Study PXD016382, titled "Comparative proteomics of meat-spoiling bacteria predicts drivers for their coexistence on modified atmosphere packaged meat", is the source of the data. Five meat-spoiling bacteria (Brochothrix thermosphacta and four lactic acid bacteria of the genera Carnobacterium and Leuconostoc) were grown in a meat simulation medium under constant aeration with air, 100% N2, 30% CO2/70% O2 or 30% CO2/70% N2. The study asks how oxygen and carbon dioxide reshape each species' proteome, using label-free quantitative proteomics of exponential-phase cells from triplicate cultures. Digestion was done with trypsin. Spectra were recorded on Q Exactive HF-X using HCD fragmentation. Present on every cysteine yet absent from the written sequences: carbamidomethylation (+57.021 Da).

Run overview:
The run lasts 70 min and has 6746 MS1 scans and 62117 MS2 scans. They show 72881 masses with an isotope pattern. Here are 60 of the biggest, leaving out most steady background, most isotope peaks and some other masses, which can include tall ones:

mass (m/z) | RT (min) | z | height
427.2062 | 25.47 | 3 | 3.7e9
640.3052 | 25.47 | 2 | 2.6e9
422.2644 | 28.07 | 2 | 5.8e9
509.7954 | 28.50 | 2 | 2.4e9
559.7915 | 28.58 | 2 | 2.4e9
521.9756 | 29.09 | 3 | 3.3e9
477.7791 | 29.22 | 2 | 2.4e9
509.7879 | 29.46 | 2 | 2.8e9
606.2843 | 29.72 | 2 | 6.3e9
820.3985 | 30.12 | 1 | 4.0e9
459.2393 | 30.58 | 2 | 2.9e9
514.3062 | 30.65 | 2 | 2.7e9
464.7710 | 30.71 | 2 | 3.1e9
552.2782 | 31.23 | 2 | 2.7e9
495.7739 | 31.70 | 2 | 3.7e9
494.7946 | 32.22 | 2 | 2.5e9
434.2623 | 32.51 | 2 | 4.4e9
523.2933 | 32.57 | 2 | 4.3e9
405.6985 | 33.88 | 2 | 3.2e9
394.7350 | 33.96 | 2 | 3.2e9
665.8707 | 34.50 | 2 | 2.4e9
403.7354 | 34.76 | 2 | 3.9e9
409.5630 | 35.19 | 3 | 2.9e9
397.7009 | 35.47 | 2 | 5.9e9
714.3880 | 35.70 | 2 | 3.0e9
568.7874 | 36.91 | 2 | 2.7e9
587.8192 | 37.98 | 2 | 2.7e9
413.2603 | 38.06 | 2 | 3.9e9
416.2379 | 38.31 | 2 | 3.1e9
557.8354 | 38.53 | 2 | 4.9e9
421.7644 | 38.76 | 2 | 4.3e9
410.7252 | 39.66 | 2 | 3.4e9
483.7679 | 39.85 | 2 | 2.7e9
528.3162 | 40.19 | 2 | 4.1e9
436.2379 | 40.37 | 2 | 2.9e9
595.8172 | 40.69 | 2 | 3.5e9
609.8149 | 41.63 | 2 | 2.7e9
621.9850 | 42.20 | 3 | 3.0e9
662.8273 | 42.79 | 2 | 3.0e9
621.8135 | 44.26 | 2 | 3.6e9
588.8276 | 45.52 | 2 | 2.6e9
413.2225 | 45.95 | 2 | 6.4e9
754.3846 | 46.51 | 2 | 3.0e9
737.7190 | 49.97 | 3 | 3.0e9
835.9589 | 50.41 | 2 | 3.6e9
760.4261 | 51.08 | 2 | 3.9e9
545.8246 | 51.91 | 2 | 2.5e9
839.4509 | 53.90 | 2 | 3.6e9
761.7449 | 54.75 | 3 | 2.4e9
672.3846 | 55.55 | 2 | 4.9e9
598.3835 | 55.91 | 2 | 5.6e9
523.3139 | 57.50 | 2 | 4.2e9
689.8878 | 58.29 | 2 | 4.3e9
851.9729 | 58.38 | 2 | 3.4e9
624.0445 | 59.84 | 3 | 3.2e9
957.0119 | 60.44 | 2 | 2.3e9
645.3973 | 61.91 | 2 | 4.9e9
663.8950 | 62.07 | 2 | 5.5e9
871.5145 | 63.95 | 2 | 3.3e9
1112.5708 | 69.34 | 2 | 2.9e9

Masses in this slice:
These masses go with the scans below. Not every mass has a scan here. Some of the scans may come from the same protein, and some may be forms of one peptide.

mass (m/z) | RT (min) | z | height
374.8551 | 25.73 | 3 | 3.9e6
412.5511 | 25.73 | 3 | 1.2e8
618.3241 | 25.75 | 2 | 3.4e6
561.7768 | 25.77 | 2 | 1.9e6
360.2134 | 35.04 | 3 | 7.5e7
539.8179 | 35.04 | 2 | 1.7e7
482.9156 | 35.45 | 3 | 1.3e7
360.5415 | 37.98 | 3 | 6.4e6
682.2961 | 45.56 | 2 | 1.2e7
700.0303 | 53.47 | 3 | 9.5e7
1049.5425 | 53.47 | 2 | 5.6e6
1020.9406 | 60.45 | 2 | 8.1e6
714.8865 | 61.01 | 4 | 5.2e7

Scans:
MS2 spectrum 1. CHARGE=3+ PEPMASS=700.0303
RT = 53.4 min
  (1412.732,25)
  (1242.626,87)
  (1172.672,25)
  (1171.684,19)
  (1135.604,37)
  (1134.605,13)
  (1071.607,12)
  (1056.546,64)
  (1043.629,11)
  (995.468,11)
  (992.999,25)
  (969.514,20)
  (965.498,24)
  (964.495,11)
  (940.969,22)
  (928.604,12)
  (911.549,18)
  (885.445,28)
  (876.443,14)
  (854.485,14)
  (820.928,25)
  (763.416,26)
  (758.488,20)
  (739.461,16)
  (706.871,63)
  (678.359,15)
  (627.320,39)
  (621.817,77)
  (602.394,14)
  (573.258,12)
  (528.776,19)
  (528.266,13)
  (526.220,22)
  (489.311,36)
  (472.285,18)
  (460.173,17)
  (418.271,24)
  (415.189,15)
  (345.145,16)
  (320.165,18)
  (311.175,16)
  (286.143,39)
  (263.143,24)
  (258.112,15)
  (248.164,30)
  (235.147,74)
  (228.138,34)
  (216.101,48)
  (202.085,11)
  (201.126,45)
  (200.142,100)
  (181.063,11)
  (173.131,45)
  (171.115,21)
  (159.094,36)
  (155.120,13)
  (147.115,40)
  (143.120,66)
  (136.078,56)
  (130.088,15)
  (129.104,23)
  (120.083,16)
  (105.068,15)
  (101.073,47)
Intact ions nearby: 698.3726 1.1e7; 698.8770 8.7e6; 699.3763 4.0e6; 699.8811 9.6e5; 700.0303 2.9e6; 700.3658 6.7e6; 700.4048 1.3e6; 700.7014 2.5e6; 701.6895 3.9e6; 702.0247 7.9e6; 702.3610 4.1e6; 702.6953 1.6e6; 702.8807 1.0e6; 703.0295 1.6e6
Assignment: ISQEDLGIWSDDHIAGLTK 99%
Interpreted peaks: 101.073 immonium Q, 129.104 y1-H2O, 130.088 y1-NH3, 143.120 LG-CO internal, 147.115 y1, 159.094 immonium W, 171.115 LG internal, 173.131 a2, 201.126 b2, 216.101 SQ internal, 248.164 y2, 258.112 QE internal, 286.143 DLG internal, 311.175 b3-H2O, 345.145 SQE internal, 415.189 EDLG internal, 418.271 y4, 460.173 SQED internal, 472.285 y5-NH3, 489.311 y5, 528.776 y10++, 573.258 b5, 602.394 y6, 621.817 y11++, 678.359 y12++, 706.871 y13++, 739.461 y7, 763.416 y14++, 820.928 y15++, 854.485 y8, 876.443 y16-H2O++, 885.445 y16++, 940.969 y17-NH3++, 969.514 y9, 992.999 y18++, 1056.546 y10, 1242.626 y11, 1412.732 y13

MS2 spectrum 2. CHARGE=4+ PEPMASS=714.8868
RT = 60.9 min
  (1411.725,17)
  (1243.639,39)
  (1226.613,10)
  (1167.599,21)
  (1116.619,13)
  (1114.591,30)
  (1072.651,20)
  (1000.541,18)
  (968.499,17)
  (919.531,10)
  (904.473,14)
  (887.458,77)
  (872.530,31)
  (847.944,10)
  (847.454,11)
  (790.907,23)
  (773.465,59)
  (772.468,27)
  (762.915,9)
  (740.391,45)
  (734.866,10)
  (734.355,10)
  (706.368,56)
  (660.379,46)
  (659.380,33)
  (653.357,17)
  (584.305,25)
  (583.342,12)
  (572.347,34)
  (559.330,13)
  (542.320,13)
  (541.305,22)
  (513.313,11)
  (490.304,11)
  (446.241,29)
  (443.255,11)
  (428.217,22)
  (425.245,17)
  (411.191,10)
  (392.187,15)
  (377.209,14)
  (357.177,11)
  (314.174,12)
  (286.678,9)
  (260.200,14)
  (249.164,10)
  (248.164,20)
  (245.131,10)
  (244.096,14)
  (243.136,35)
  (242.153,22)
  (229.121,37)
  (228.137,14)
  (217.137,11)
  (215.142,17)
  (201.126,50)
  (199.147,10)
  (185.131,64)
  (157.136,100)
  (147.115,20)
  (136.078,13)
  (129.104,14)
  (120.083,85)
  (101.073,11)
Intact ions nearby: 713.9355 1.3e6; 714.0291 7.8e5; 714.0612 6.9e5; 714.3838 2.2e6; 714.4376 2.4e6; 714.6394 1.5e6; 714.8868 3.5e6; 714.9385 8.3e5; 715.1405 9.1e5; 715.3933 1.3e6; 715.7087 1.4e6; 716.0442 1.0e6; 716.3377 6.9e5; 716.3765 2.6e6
Assignment: AGFDVIELHGAHGYLINQFLSPLTNK via the M+2 peak 85%
Interpreted peaks: 101.073 a2, 120.083 immonium F, 129.104 y1-H2O, 136.078 immonium Y, 147.115 y1, 286.678 y5++, 572.347 y5, 659.380 y6, 660.379 y6 M+1, 772.468 y7, 773.465 y7 M+1, 790.907 b15++, 847.454 b16++, 904.473 b17++, 919.531 y8, 968.499 b18++

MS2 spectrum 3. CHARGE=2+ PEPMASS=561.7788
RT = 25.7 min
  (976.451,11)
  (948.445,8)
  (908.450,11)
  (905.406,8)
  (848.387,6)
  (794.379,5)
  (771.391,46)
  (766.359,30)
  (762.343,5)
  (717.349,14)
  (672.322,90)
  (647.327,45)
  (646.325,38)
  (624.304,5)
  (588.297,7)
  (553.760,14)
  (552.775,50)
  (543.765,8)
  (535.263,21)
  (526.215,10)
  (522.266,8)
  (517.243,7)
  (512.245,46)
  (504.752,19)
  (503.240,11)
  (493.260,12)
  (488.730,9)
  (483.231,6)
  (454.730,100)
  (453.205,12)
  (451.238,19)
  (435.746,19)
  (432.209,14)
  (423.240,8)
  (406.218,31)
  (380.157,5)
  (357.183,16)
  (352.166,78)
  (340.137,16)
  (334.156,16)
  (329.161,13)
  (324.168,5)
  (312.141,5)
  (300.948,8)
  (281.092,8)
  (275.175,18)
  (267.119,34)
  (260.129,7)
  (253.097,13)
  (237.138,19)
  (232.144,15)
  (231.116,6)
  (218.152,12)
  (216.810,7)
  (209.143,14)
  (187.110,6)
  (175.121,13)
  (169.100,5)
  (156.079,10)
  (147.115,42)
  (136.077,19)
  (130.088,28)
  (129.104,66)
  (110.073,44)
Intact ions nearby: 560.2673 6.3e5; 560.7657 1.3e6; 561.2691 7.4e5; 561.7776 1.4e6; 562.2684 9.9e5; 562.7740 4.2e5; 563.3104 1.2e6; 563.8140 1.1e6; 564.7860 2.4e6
Assignment: VDHVHEMGAK 99%
Interpreted peaks: 110.073 immonium H, 129.104 y1-H2O, 130.088 y1-NH3, 147.115 y1, 187.110 a2, 209.143 HV-CO internal, 218.152 y2, 237.138 HV internal, 253.097 DH internal, 275.175 y3, 324.168 a3, 334.156 b3-H2O, 352.166 b3, 406.218 y4, 423.240 a4, 451.238 b4, 453.205 b8++, 454.730 y8++, 488.730 b9++, 503.240 y9-H2O++, 512.245 y9++, 535.263 y5, 552.775 prec-H2O++, 588.297 b5, 672.322 y6, 771.391 y7, 848.387 b7, 905.406 b8, 908.450 y8, 948.445 a9, 976.451 b9

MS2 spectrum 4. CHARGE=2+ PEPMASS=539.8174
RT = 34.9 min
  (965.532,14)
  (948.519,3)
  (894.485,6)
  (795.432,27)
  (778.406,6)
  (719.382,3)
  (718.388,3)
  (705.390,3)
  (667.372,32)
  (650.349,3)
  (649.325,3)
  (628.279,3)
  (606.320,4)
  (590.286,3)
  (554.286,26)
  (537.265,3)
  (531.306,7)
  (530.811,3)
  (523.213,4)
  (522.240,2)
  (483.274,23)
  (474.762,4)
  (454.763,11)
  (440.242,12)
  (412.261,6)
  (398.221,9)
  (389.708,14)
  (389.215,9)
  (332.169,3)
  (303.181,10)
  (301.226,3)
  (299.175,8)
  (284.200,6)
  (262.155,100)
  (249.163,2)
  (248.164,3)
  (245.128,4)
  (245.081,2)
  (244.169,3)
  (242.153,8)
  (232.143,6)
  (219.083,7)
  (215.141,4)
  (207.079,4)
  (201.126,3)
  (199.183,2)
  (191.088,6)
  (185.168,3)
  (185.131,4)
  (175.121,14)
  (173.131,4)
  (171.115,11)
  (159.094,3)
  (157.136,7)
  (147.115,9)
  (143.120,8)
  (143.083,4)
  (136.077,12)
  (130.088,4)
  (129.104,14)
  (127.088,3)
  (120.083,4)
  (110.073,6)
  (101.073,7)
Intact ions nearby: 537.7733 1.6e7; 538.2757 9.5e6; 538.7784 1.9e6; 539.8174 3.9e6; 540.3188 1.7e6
Assignment: IGIQLNHAGR 99%
Interpreted peaks: 101.073 immonium Q, 110.073 immonium H, 143.120 a2, 171.115 b2, 175.121 y1, 232.143 y2, 242.153 IQ internal, 284.200 b3, 299.175 GIQ internal, 303.181 y3, 389.708 y7-NH3++, 398.221 y7++, 412.261 b4, 440.242 y4, 454.763 y8++, 474.762 y9-NH3++, 483.274 y9++, 530.811 prec-H2O++, 531.306 prec-NH3++, 537.265 y5-NH3, 554.286 y5, 650.349 y6-NH3, 667.372 y6, 778.406 y7-NH3, 795.432 y7, 948.519 y9-NH3, 965.532 y9

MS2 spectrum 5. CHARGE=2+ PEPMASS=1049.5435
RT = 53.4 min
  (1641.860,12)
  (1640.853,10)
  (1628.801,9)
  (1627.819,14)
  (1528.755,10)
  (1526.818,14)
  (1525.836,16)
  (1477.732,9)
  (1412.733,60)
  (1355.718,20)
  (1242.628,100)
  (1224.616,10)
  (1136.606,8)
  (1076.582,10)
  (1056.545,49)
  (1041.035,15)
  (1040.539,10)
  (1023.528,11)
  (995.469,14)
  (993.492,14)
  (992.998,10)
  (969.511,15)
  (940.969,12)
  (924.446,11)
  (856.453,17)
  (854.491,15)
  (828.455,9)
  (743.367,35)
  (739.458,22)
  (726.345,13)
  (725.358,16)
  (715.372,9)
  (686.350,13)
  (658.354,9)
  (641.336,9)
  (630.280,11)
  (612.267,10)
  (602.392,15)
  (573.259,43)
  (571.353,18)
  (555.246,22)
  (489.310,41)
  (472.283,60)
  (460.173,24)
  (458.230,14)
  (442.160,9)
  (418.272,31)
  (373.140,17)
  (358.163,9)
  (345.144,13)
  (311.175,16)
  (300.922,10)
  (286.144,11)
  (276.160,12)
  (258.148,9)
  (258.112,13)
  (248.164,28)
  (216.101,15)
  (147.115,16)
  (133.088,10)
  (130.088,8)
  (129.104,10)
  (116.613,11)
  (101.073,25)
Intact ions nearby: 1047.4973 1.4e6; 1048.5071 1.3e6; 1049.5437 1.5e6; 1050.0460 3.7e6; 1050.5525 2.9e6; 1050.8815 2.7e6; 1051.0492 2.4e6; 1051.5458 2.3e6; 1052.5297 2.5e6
Same neutral mass as scan 1, in a different charge state and at about the same time. Recurring here: scan 1's y6, y7, y8, y9, y10, y11, y13 and y18++.
Assignment: ISQEDLGIWSDDHIAGLTK 99%
Interpreted peaks: 101.073 immonium Q, 129.104 y1-H2O, 130.088 y1-NH3, 147.115 y1, 216.101 SQ internal, 248.164 y2, 258.112 QE internal, 286.144 DLG internal, 311.175 b3-H2O, 345.144 SQE internal, 358.163 EDL internal, 373.140 QED internal, 418.272 y4, 458.230 b4, 460.173 SQED internal, 472.283 y5-NH3, 489.310 y5, 555.246 b5-H2O, 573.259 b5, 602.392 y6, 686.350 b6, 715.372 a7, 725.358 b7-H2O, 726.345 b7-NH3, 739.458 y7, 743.367 b7, 828.455 a8, 854.491 y8, 856.453 b8, 940.969 y17-NH3++, 969.511 y9, 992.998 y18++, 993.492 y18++ M+1, 1040.539 prec-H2O++, 1041.035 prec-NH3++, 1056.545 y10, 1224.616 y11-H2O, 1242.628 y11, 1355.718 y12, 1412.733 y13, 1640.853 y15, 1641.860 y15 M+1

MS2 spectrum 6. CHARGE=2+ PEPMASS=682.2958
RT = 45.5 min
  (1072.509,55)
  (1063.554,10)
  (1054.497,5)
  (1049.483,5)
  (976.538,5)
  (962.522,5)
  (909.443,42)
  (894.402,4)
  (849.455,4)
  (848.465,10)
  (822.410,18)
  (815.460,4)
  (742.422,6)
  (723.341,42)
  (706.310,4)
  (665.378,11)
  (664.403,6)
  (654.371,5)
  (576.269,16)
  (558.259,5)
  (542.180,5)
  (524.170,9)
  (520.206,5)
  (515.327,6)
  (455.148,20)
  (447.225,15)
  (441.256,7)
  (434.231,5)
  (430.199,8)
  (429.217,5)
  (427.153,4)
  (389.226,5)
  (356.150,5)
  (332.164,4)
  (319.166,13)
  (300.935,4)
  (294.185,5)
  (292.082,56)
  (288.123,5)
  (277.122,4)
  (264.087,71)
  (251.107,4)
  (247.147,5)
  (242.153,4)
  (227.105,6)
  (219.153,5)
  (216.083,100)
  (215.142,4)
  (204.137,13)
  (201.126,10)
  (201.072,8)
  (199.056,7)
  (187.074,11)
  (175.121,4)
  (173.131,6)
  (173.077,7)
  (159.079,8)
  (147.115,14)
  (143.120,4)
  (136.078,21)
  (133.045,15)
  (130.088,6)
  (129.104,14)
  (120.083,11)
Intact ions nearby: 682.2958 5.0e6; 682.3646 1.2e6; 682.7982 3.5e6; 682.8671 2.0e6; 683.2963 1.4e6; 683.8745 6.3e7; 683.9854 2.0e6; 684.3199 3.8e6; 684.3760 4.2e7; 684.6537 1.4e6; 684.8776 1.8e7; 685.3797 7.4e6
Assignment: CMYSVFEQDGK 99%
Interpreted peaks: 120.083 immonium F, 129.104 y1-H2O, 130.088 y1-NH3, 133.045 a1, 136.078 immonium Y, 147.115 y1, 204.137 y2, 219.153 VF-CO internal, 247.147 VF internal, 251.107 YS internal, 264.087 a2, 277.122 FE internal, 292.082 b2, 319.166 y3, 427.153 a3, 429.217 y4-H2O, 430.199 y4-NH3, 447.225 y4, 455.148 b3, 524.170 b4-H2O, 542.180 b4, 558.259 y5-H2O, 576.269 y5, 706.310 y6-NH3, 723.341 y6, 822.410 y7, 909.443 y8, 1054.497 y9-H2O, 1072.509 y9

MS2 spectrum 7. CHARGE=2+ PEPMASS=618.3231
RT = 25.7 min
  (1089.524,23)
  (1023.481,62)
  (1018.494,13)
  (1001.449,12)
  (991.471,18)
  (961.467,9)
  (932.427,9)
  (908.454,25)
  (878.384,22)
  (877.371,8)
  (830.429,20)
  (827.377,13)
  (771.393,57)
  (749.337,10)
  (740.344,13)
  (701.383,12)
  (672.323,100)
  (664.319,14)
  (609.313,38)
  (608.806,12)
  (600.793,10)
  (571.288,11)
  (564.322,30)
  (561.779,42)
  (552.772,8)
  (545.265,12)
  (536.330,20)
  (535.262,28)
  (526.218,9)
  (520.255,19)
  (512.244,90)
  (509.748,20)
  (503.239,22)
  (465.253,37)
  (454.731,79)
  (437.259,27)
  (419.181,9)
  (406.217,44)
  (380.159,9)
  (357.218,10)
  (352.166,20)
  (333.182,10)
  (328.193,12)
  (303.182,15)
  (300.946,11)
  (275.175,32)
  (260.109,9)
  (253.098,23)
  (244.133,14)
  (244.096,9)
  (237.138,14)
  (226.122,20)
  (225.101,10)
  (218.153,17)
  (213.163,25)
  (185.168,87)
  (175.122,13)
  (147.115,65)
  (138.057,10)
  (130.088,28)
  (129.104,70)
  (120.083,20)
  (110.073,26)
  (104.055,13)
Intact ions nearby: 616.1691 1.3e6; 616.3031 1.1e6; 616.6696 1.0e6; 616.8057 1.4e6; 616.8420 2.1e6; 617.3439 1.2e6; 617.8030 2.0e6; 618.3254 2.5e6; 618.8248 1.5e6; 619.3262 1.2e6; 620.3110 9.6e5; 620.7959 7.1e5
Relative to scan 3, the neutral mass is about 113.09 Da heavier. The two peak together, so the shorter may have broken off the longer in the ion source. Recurring here: that scan's y3, y4, y5, y6, y7, y8, y8++ and y9++. Moved by the same mass: scan 3's b3 to 465.253 (b4 here), b4 to 564.322 (b5 here), b5 to 701.383 (b6 here), b7 to 961.467 (b8 here), b8 to 1018.494 (b9 here).
Assignment: LVDHVHEMGAK 99%
Interpreted peaks: 104.055 immonium M, 110.073 immonium H, 129.104 y1-H2O, 130.088 y1-NH3, 147.115 y1, 185.168 a2, 213.163 b2, 218.153 y2, 225.101 DH-CO internal, 237.138 HV internal, 253.098 DH internal, 260.109 MGA internal, 275.175 y3, 328.193 b3, 352.166 VDH internal, 406.217 y4, 437.259 a4, 454.731 y8++, 465.253 b4, 503.239 y9-H2O++, 509.748 b9++, 512.244 y9++, 535.262 y5, 536.330 a5, 545.265 b10++, 552.772 y10-H2O++, 561.779 y10++, 564.322 b5, 609.313 prec-H2O++, 672.323 y6, 701.383 b6, 771.393 y7, 830.429 b7, 908.454 y8, 961.467 b8, 1018.494 b9, 1023.481 y9, 1089.524 b10
Likely interfering peptide: FSSSSGYGGGSSR, charge 2, m/z 618.28; its peaks: 175.122 y1, 520.255 y6, 740.344 y8, 827.377 y9, 1001.449 y11

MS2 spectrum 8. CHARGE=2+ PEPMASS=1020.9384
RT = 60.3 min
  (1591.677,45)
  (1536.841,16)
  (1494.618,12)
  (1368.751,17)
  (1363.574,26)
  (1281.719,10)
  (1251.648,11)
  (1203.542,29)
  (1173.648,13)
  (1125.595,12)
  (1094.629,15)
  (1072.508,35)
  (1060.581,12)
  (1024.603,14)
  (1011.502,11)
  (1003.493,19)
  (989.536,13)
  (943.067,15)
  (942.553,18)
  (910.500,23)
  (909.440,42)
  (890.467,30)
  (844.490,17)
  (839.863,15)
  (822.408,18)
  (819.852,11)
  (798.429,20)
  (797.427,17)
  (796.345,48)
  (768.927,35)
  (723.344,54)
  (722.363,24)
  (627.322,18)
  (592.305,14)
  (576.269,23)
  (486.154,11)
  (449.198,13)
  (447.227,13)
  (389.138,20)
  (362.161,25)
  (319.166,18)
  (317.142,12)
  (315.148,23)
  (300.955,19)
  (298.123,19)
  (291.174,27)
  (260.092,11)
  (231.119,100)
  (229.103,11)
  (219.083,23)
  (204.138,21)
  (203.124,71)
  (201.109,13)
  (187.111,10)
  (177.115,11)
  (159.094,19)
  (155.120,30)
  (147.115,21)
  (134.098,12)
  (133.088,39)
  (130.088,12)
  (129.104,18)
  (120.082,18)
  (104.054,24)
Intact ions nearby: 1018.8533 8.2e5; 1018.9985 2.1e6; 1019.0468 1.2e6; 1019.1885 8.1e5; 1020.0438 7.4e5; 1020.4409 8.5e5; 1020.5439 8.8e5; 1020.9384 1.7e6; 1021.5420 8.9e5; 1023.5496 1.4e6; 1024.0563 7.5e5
Assignment: VMMSPMCMYSVFEQDGK via the M+1 peak 99%
Interpreted peaks: 104.054 immonium M, 120.082 immonium F, 129.104 y1-H2O, 130.088 y1-NH3, 147.115 y1, 187.111 y2-NH3, 201.109 PM-CO internal, 203.124 a2, 204.138 y2, 219.083 MS internal, 229.103 PM internal, 231.119 b2, 319.166 y3, 362.161 b3, 389.138 PMC internal, 447.227 y4, 449.198 b4, 576.269 y5, 723.344 y6, 796.345 y13++, 822.408 y7, 839.863 y14++, 909.440 y8, 1072.508 y9, 1203.542 y10, 1363.574 y11, 1494.618 y12, 1591.677 y13

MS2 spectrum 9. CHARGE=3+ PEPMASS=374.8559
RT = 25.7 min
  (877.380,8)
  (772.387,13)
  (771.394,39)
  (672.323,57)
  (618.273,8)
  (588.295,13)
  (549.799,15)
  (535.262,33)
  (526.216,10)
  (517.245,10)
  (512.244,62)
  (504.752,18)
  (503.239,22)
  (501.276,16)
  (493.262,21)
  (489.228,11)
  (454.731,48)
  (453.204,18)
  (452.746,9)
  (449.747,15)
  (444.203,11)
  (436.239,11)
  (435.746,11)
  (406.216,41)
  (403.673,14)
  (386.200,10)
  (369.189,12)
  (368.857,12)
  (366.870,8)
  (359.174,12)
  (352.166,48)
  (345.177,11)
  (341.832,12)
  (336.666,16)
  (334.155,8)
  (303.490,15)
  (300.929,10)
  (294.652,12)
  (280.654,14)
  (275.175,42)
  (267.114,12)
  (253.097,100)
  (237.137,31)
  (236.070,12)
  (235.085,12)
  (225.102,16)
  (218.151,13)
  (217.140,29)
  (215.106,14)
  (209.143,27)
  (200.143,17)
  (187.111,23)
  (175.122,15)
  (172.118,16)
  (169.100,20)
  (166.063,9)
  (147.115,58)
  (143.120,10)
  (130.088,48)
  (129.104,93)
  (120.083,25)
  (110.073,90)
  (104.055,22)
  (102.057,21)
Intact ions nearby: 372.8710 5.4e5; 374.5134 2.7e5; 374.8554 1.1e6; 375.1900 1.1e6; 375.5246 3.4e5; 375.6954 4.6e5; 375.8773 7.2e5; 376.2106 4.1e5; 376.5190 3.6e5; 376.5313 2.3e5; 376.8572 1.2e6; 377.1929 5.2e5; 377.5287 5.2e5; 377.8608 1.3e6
Same neutral mass as scan 3, in a different charge state and at about the same time. The peaks in common include scan 3's y2, y3, y4, y5, y6, y7, y8++ and y9++.
Assignment: VDHVHEMGAK 99%
Interpreted peaks: 102.057 immonium E, 104.055 immonium M, 110.073 immonium H, 129.104 y1-H2O, 130.088 y1-NH3, 147.115 y1, 187.111 a2, 200.143 y2-H2O, 209.143 HV-CO internal, 215.106 b2, 218.151 y2, 225.102 DH-CO internal, 237.137 HV internal, 253.097 DH internal, 267.114 HE internal, 275.175 y3, 294.652 b5++, 303.490 y8+++, 334.155 b3-H2O, 336.666 y6++, 341.832 y9+++, 352.166 b3, 359.174 b6++, 386.200 y7++, 406.216 y4, 444.203 b8-H2O++, 453.204 b8++, 454.731 y8++, 489.228 DHVH internal, 503.239 y9-H2O++, 512.244 y9++, 535.262 y5, 588.295 b5, 672.323 y6, 771.394 y7

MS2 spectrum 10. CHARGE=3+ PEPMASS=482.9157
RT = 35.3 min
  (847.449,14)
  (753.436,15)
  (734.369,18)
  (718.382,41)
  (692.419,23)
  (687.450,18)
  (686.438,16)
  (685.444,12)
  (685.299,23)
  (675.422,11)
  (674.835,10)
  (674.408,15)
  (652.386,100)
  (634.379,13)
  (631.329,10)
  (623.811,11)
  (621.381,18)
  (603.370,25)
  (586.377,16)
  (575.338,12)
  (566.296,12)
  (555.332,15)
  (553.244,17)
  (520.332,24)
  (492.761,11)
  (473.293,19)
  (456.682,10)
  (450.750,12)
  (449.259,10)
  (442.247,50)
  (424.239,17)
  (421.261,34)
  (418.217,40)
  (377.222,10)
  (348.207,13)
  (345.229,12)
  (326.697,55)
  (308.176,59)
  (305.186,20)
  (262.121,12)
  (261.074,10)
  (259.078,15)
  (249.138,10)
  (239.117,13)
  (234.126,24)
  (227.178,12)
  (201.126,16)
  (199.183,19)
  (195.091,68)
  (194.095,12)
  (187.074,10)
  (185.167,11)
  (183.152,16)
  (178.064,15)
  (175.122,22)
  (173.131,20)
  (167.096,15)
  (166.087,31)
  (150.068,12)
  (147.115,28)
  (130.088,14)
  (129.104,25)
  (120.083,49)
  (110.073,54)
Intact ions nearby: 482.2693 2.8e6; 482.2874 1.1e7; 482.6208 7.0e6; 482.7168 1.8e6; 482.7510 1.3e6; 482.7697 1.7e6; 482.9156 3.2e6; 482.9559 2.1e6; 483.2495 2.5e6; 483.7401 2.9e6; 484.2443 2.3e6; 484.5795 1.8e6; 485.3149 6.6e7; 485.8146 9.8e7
Assignment: VTDFHLTHYGTR 99%
Interpreted peaks: 110.073 immonium H, 120.083 immonium F, 173.131 a2, 175.122 y1, 201.126 b2, 492.761 y8++, 566.296 y9++, 623.811 y10++, 734.369 y6, 847.449 y7

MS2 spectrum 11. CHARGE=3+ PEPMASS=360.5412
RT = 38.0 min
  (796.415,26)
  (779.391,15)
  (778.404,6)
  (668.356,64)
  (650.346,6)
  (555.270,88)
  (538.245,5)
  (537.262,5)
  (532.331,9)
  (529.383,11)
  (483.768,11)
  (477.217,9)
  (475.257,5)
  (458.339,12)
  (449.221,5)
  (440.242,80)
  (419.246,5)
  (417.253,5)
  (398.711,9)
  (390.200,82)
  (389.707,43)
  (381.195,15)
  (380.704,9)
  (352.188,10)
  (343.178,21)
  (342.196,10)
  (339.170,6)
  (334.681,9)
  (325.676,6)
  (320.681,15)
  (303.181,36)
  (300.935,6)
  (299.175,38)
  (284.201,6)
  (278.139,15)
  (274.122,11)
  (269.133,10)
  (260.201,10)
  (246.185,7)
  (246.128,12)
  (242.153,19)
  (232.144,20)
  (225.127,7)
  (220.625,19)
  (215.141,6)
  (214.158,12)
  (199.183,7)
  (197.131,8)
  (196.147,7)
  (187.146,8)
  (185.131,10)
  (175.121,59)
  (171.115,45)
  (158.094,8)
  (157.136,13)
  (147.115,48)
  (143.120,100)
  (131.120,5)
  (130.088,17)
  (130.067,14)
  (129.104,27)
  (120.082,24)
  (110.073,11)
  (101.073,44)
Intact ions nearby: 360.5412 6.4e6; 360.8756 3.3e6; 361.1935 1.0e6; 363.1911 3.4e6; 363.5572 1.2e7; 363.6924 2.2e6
Relative to scan 4, the neutral mass is about 0.98 Da heavier. The peaks in common include scan 4's b2, b3, y1, y2, y3 and y4. Moved by the same mass, divided by the ion's charge: scan 4's y5 to 555.270, y6 to 668.356, y7 to 796.415, y7++ to 398.711, y9++ to 483.768.
Assignment: IGIQLN(deam)HAGR 99%
Interpreted peaks: 101.073 immonium Q, 110.073 immonium H, 143.120 a2, 158.094 y1-NH3, 171.115 b2, 175.121 y1, 214.158 IQ-CO internal, 220.625 y4++, 232.144 y2, 242.153 IQ internal, 278.139 y5++, 284.201 b3, 299.175 GIQ internal, 303.181 y3, 334.681 y6++, 380.704 b7-NH3++, 390.200 y7-NH3++, 398.711 y7++, 440.242 y4, 475.257 y9-NH3++, 483.768 y9++, 538.245 y5-NH3, 555.270 y5, 668.356 y6, 779.391 y7-NH3, 796.415 y7

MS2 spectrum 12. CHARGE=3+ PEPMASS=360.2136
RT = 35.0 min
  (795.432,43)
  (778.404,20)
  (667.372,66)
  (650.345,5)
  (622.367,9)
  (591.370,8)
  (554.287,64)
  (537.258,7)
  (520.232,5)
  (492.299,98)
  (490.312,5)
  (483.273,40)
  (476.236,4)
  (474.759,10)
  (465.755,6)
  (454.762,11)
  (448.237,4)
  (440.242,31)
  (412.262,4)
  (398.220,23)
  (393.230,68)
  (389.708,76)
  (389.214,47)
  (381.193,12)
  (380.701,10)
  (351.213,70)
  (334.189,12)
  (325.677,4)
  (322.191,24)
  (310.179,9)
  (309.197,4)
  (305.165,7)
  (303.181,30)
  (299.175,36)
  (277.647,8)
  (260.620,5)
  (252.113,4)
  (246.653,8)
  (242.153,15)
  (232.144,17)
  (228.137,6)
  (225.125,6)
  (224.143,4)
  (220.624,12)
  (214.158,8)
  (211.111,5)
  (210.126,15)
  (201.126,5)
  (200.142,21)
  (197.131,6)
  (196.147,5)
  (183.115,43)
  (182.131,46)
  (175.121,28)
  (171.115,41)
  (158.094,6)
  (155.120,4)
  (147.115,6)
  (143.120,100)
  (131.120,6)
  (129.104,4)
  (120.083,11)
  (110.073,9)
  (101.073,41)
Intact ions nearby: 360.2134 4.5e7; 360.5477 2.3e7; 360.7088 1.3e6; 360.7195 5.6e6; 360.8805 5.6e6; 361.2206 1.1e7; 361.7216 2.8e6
Same neutral mass as scan 4, in a different charge state and at about the same time. Shared peaks include scan 4's y3, y4, y5, y6, y7, y7++, y8++ and y9++.
Assignment: IGIQLNHAGR 99%
Interpreted peaks: 101.073 immonium Q, 110.073 immonium H, 143.120 a2, 158.094 y1-NH3, 171.115 b2, 175.121 y1, 200.142 LN-CO internal, 214.158 IQ-CO internal, 220.624 y4++, 228.137 LN internal, 232.144 y2, 242.153 IQ internal, 252.113 NH internal, 277.647 y5++, 299.175 GIQ internal, 303.181 y3, 325.677 y6-NH3++, 334.189 y6++, 389.708 y7-NH3++, 398.220 y7++, 412.262 b4, 440.242 y4, 454.762 y8++, 474.759 y9-NH3++, 483.273 y9++, 537.258 y5-NH3, 554.287 y5, 622.367 b6-NH3, 650.345 y6-NH3, 667.372 y6, 778.404 y7-NH3, 795.432 y7

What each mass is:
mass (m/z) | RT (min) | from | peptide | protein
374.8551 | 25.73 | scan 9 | VDHVHEMGAK | NADPH dehydrogenase NamA (A0A2R7ZYP5)
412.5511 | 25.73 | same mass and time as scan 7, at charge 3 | LVDHVHEMGAK | NADPH dehydrogenase NamA (A0A2R7ZYP5)
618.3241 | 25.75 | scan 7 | LVDHVHEMGAK | NADPH dehydrogenase NamA (A0A2R7ZYP5)
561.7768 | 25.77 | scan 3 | VDHVHEMGAK | NADPH dehydrogenase NamA (A0A2R7ZYP5)
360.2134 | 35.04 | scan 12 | IGIQLNHAGR | NADPH dehydrogenase NamA (A0A2R7ZYP5)
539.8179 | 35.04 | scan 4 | IGIQLNHAGR | NADPH dehydrogenase NamA (A0A2R7ZYP5)
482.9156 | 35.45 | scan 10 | VTDFHLTHYGTR | NADPH dehydrogenase NamA (A0A2R7ZYP5)
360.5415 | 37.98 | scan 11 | IGIQLN(deam)HAGR | NADPH dehydrogenase NamA (A0A2R7ZYP5)
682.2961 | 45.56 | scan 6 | CMYSVFEQDGK | NADPH dehydrogenase NamA (A0A2R7ZYP5)
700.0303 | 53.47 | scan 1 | ISQEDLGIWSDDHIAGLTK | NADPH dehydrogenase NamA (A0A2R7ZYP5)
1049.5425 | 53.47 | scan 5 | ISQEDLGIWSDDHIAGLTK | NADPH dehydrogenase NamA (A0A2R7ZYP5)
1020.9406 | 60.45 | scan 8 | VMMSPMCMYSVFEQDGK via the M+1 peak | NADPH dehydrogenase NamA (A0A2R7ZYP5)
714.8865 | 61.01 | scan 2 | AGFDVIELHGAHGYLINQFLSPLTNK via the M+2 peak | NADPH dehydrogenase NamA (A0A2R7ZYP5)

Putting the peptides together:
- Scans 1, 2, 3, 4, 5, 6, 7, 8, 9, 10, 11 and 12: 8 peptides of NADPH dehydrogenase NamA (CKN69_00500, A0A2R7ZYP5). These scans cover residues 20-48, 69-108 and 156-181 of its 342 residues.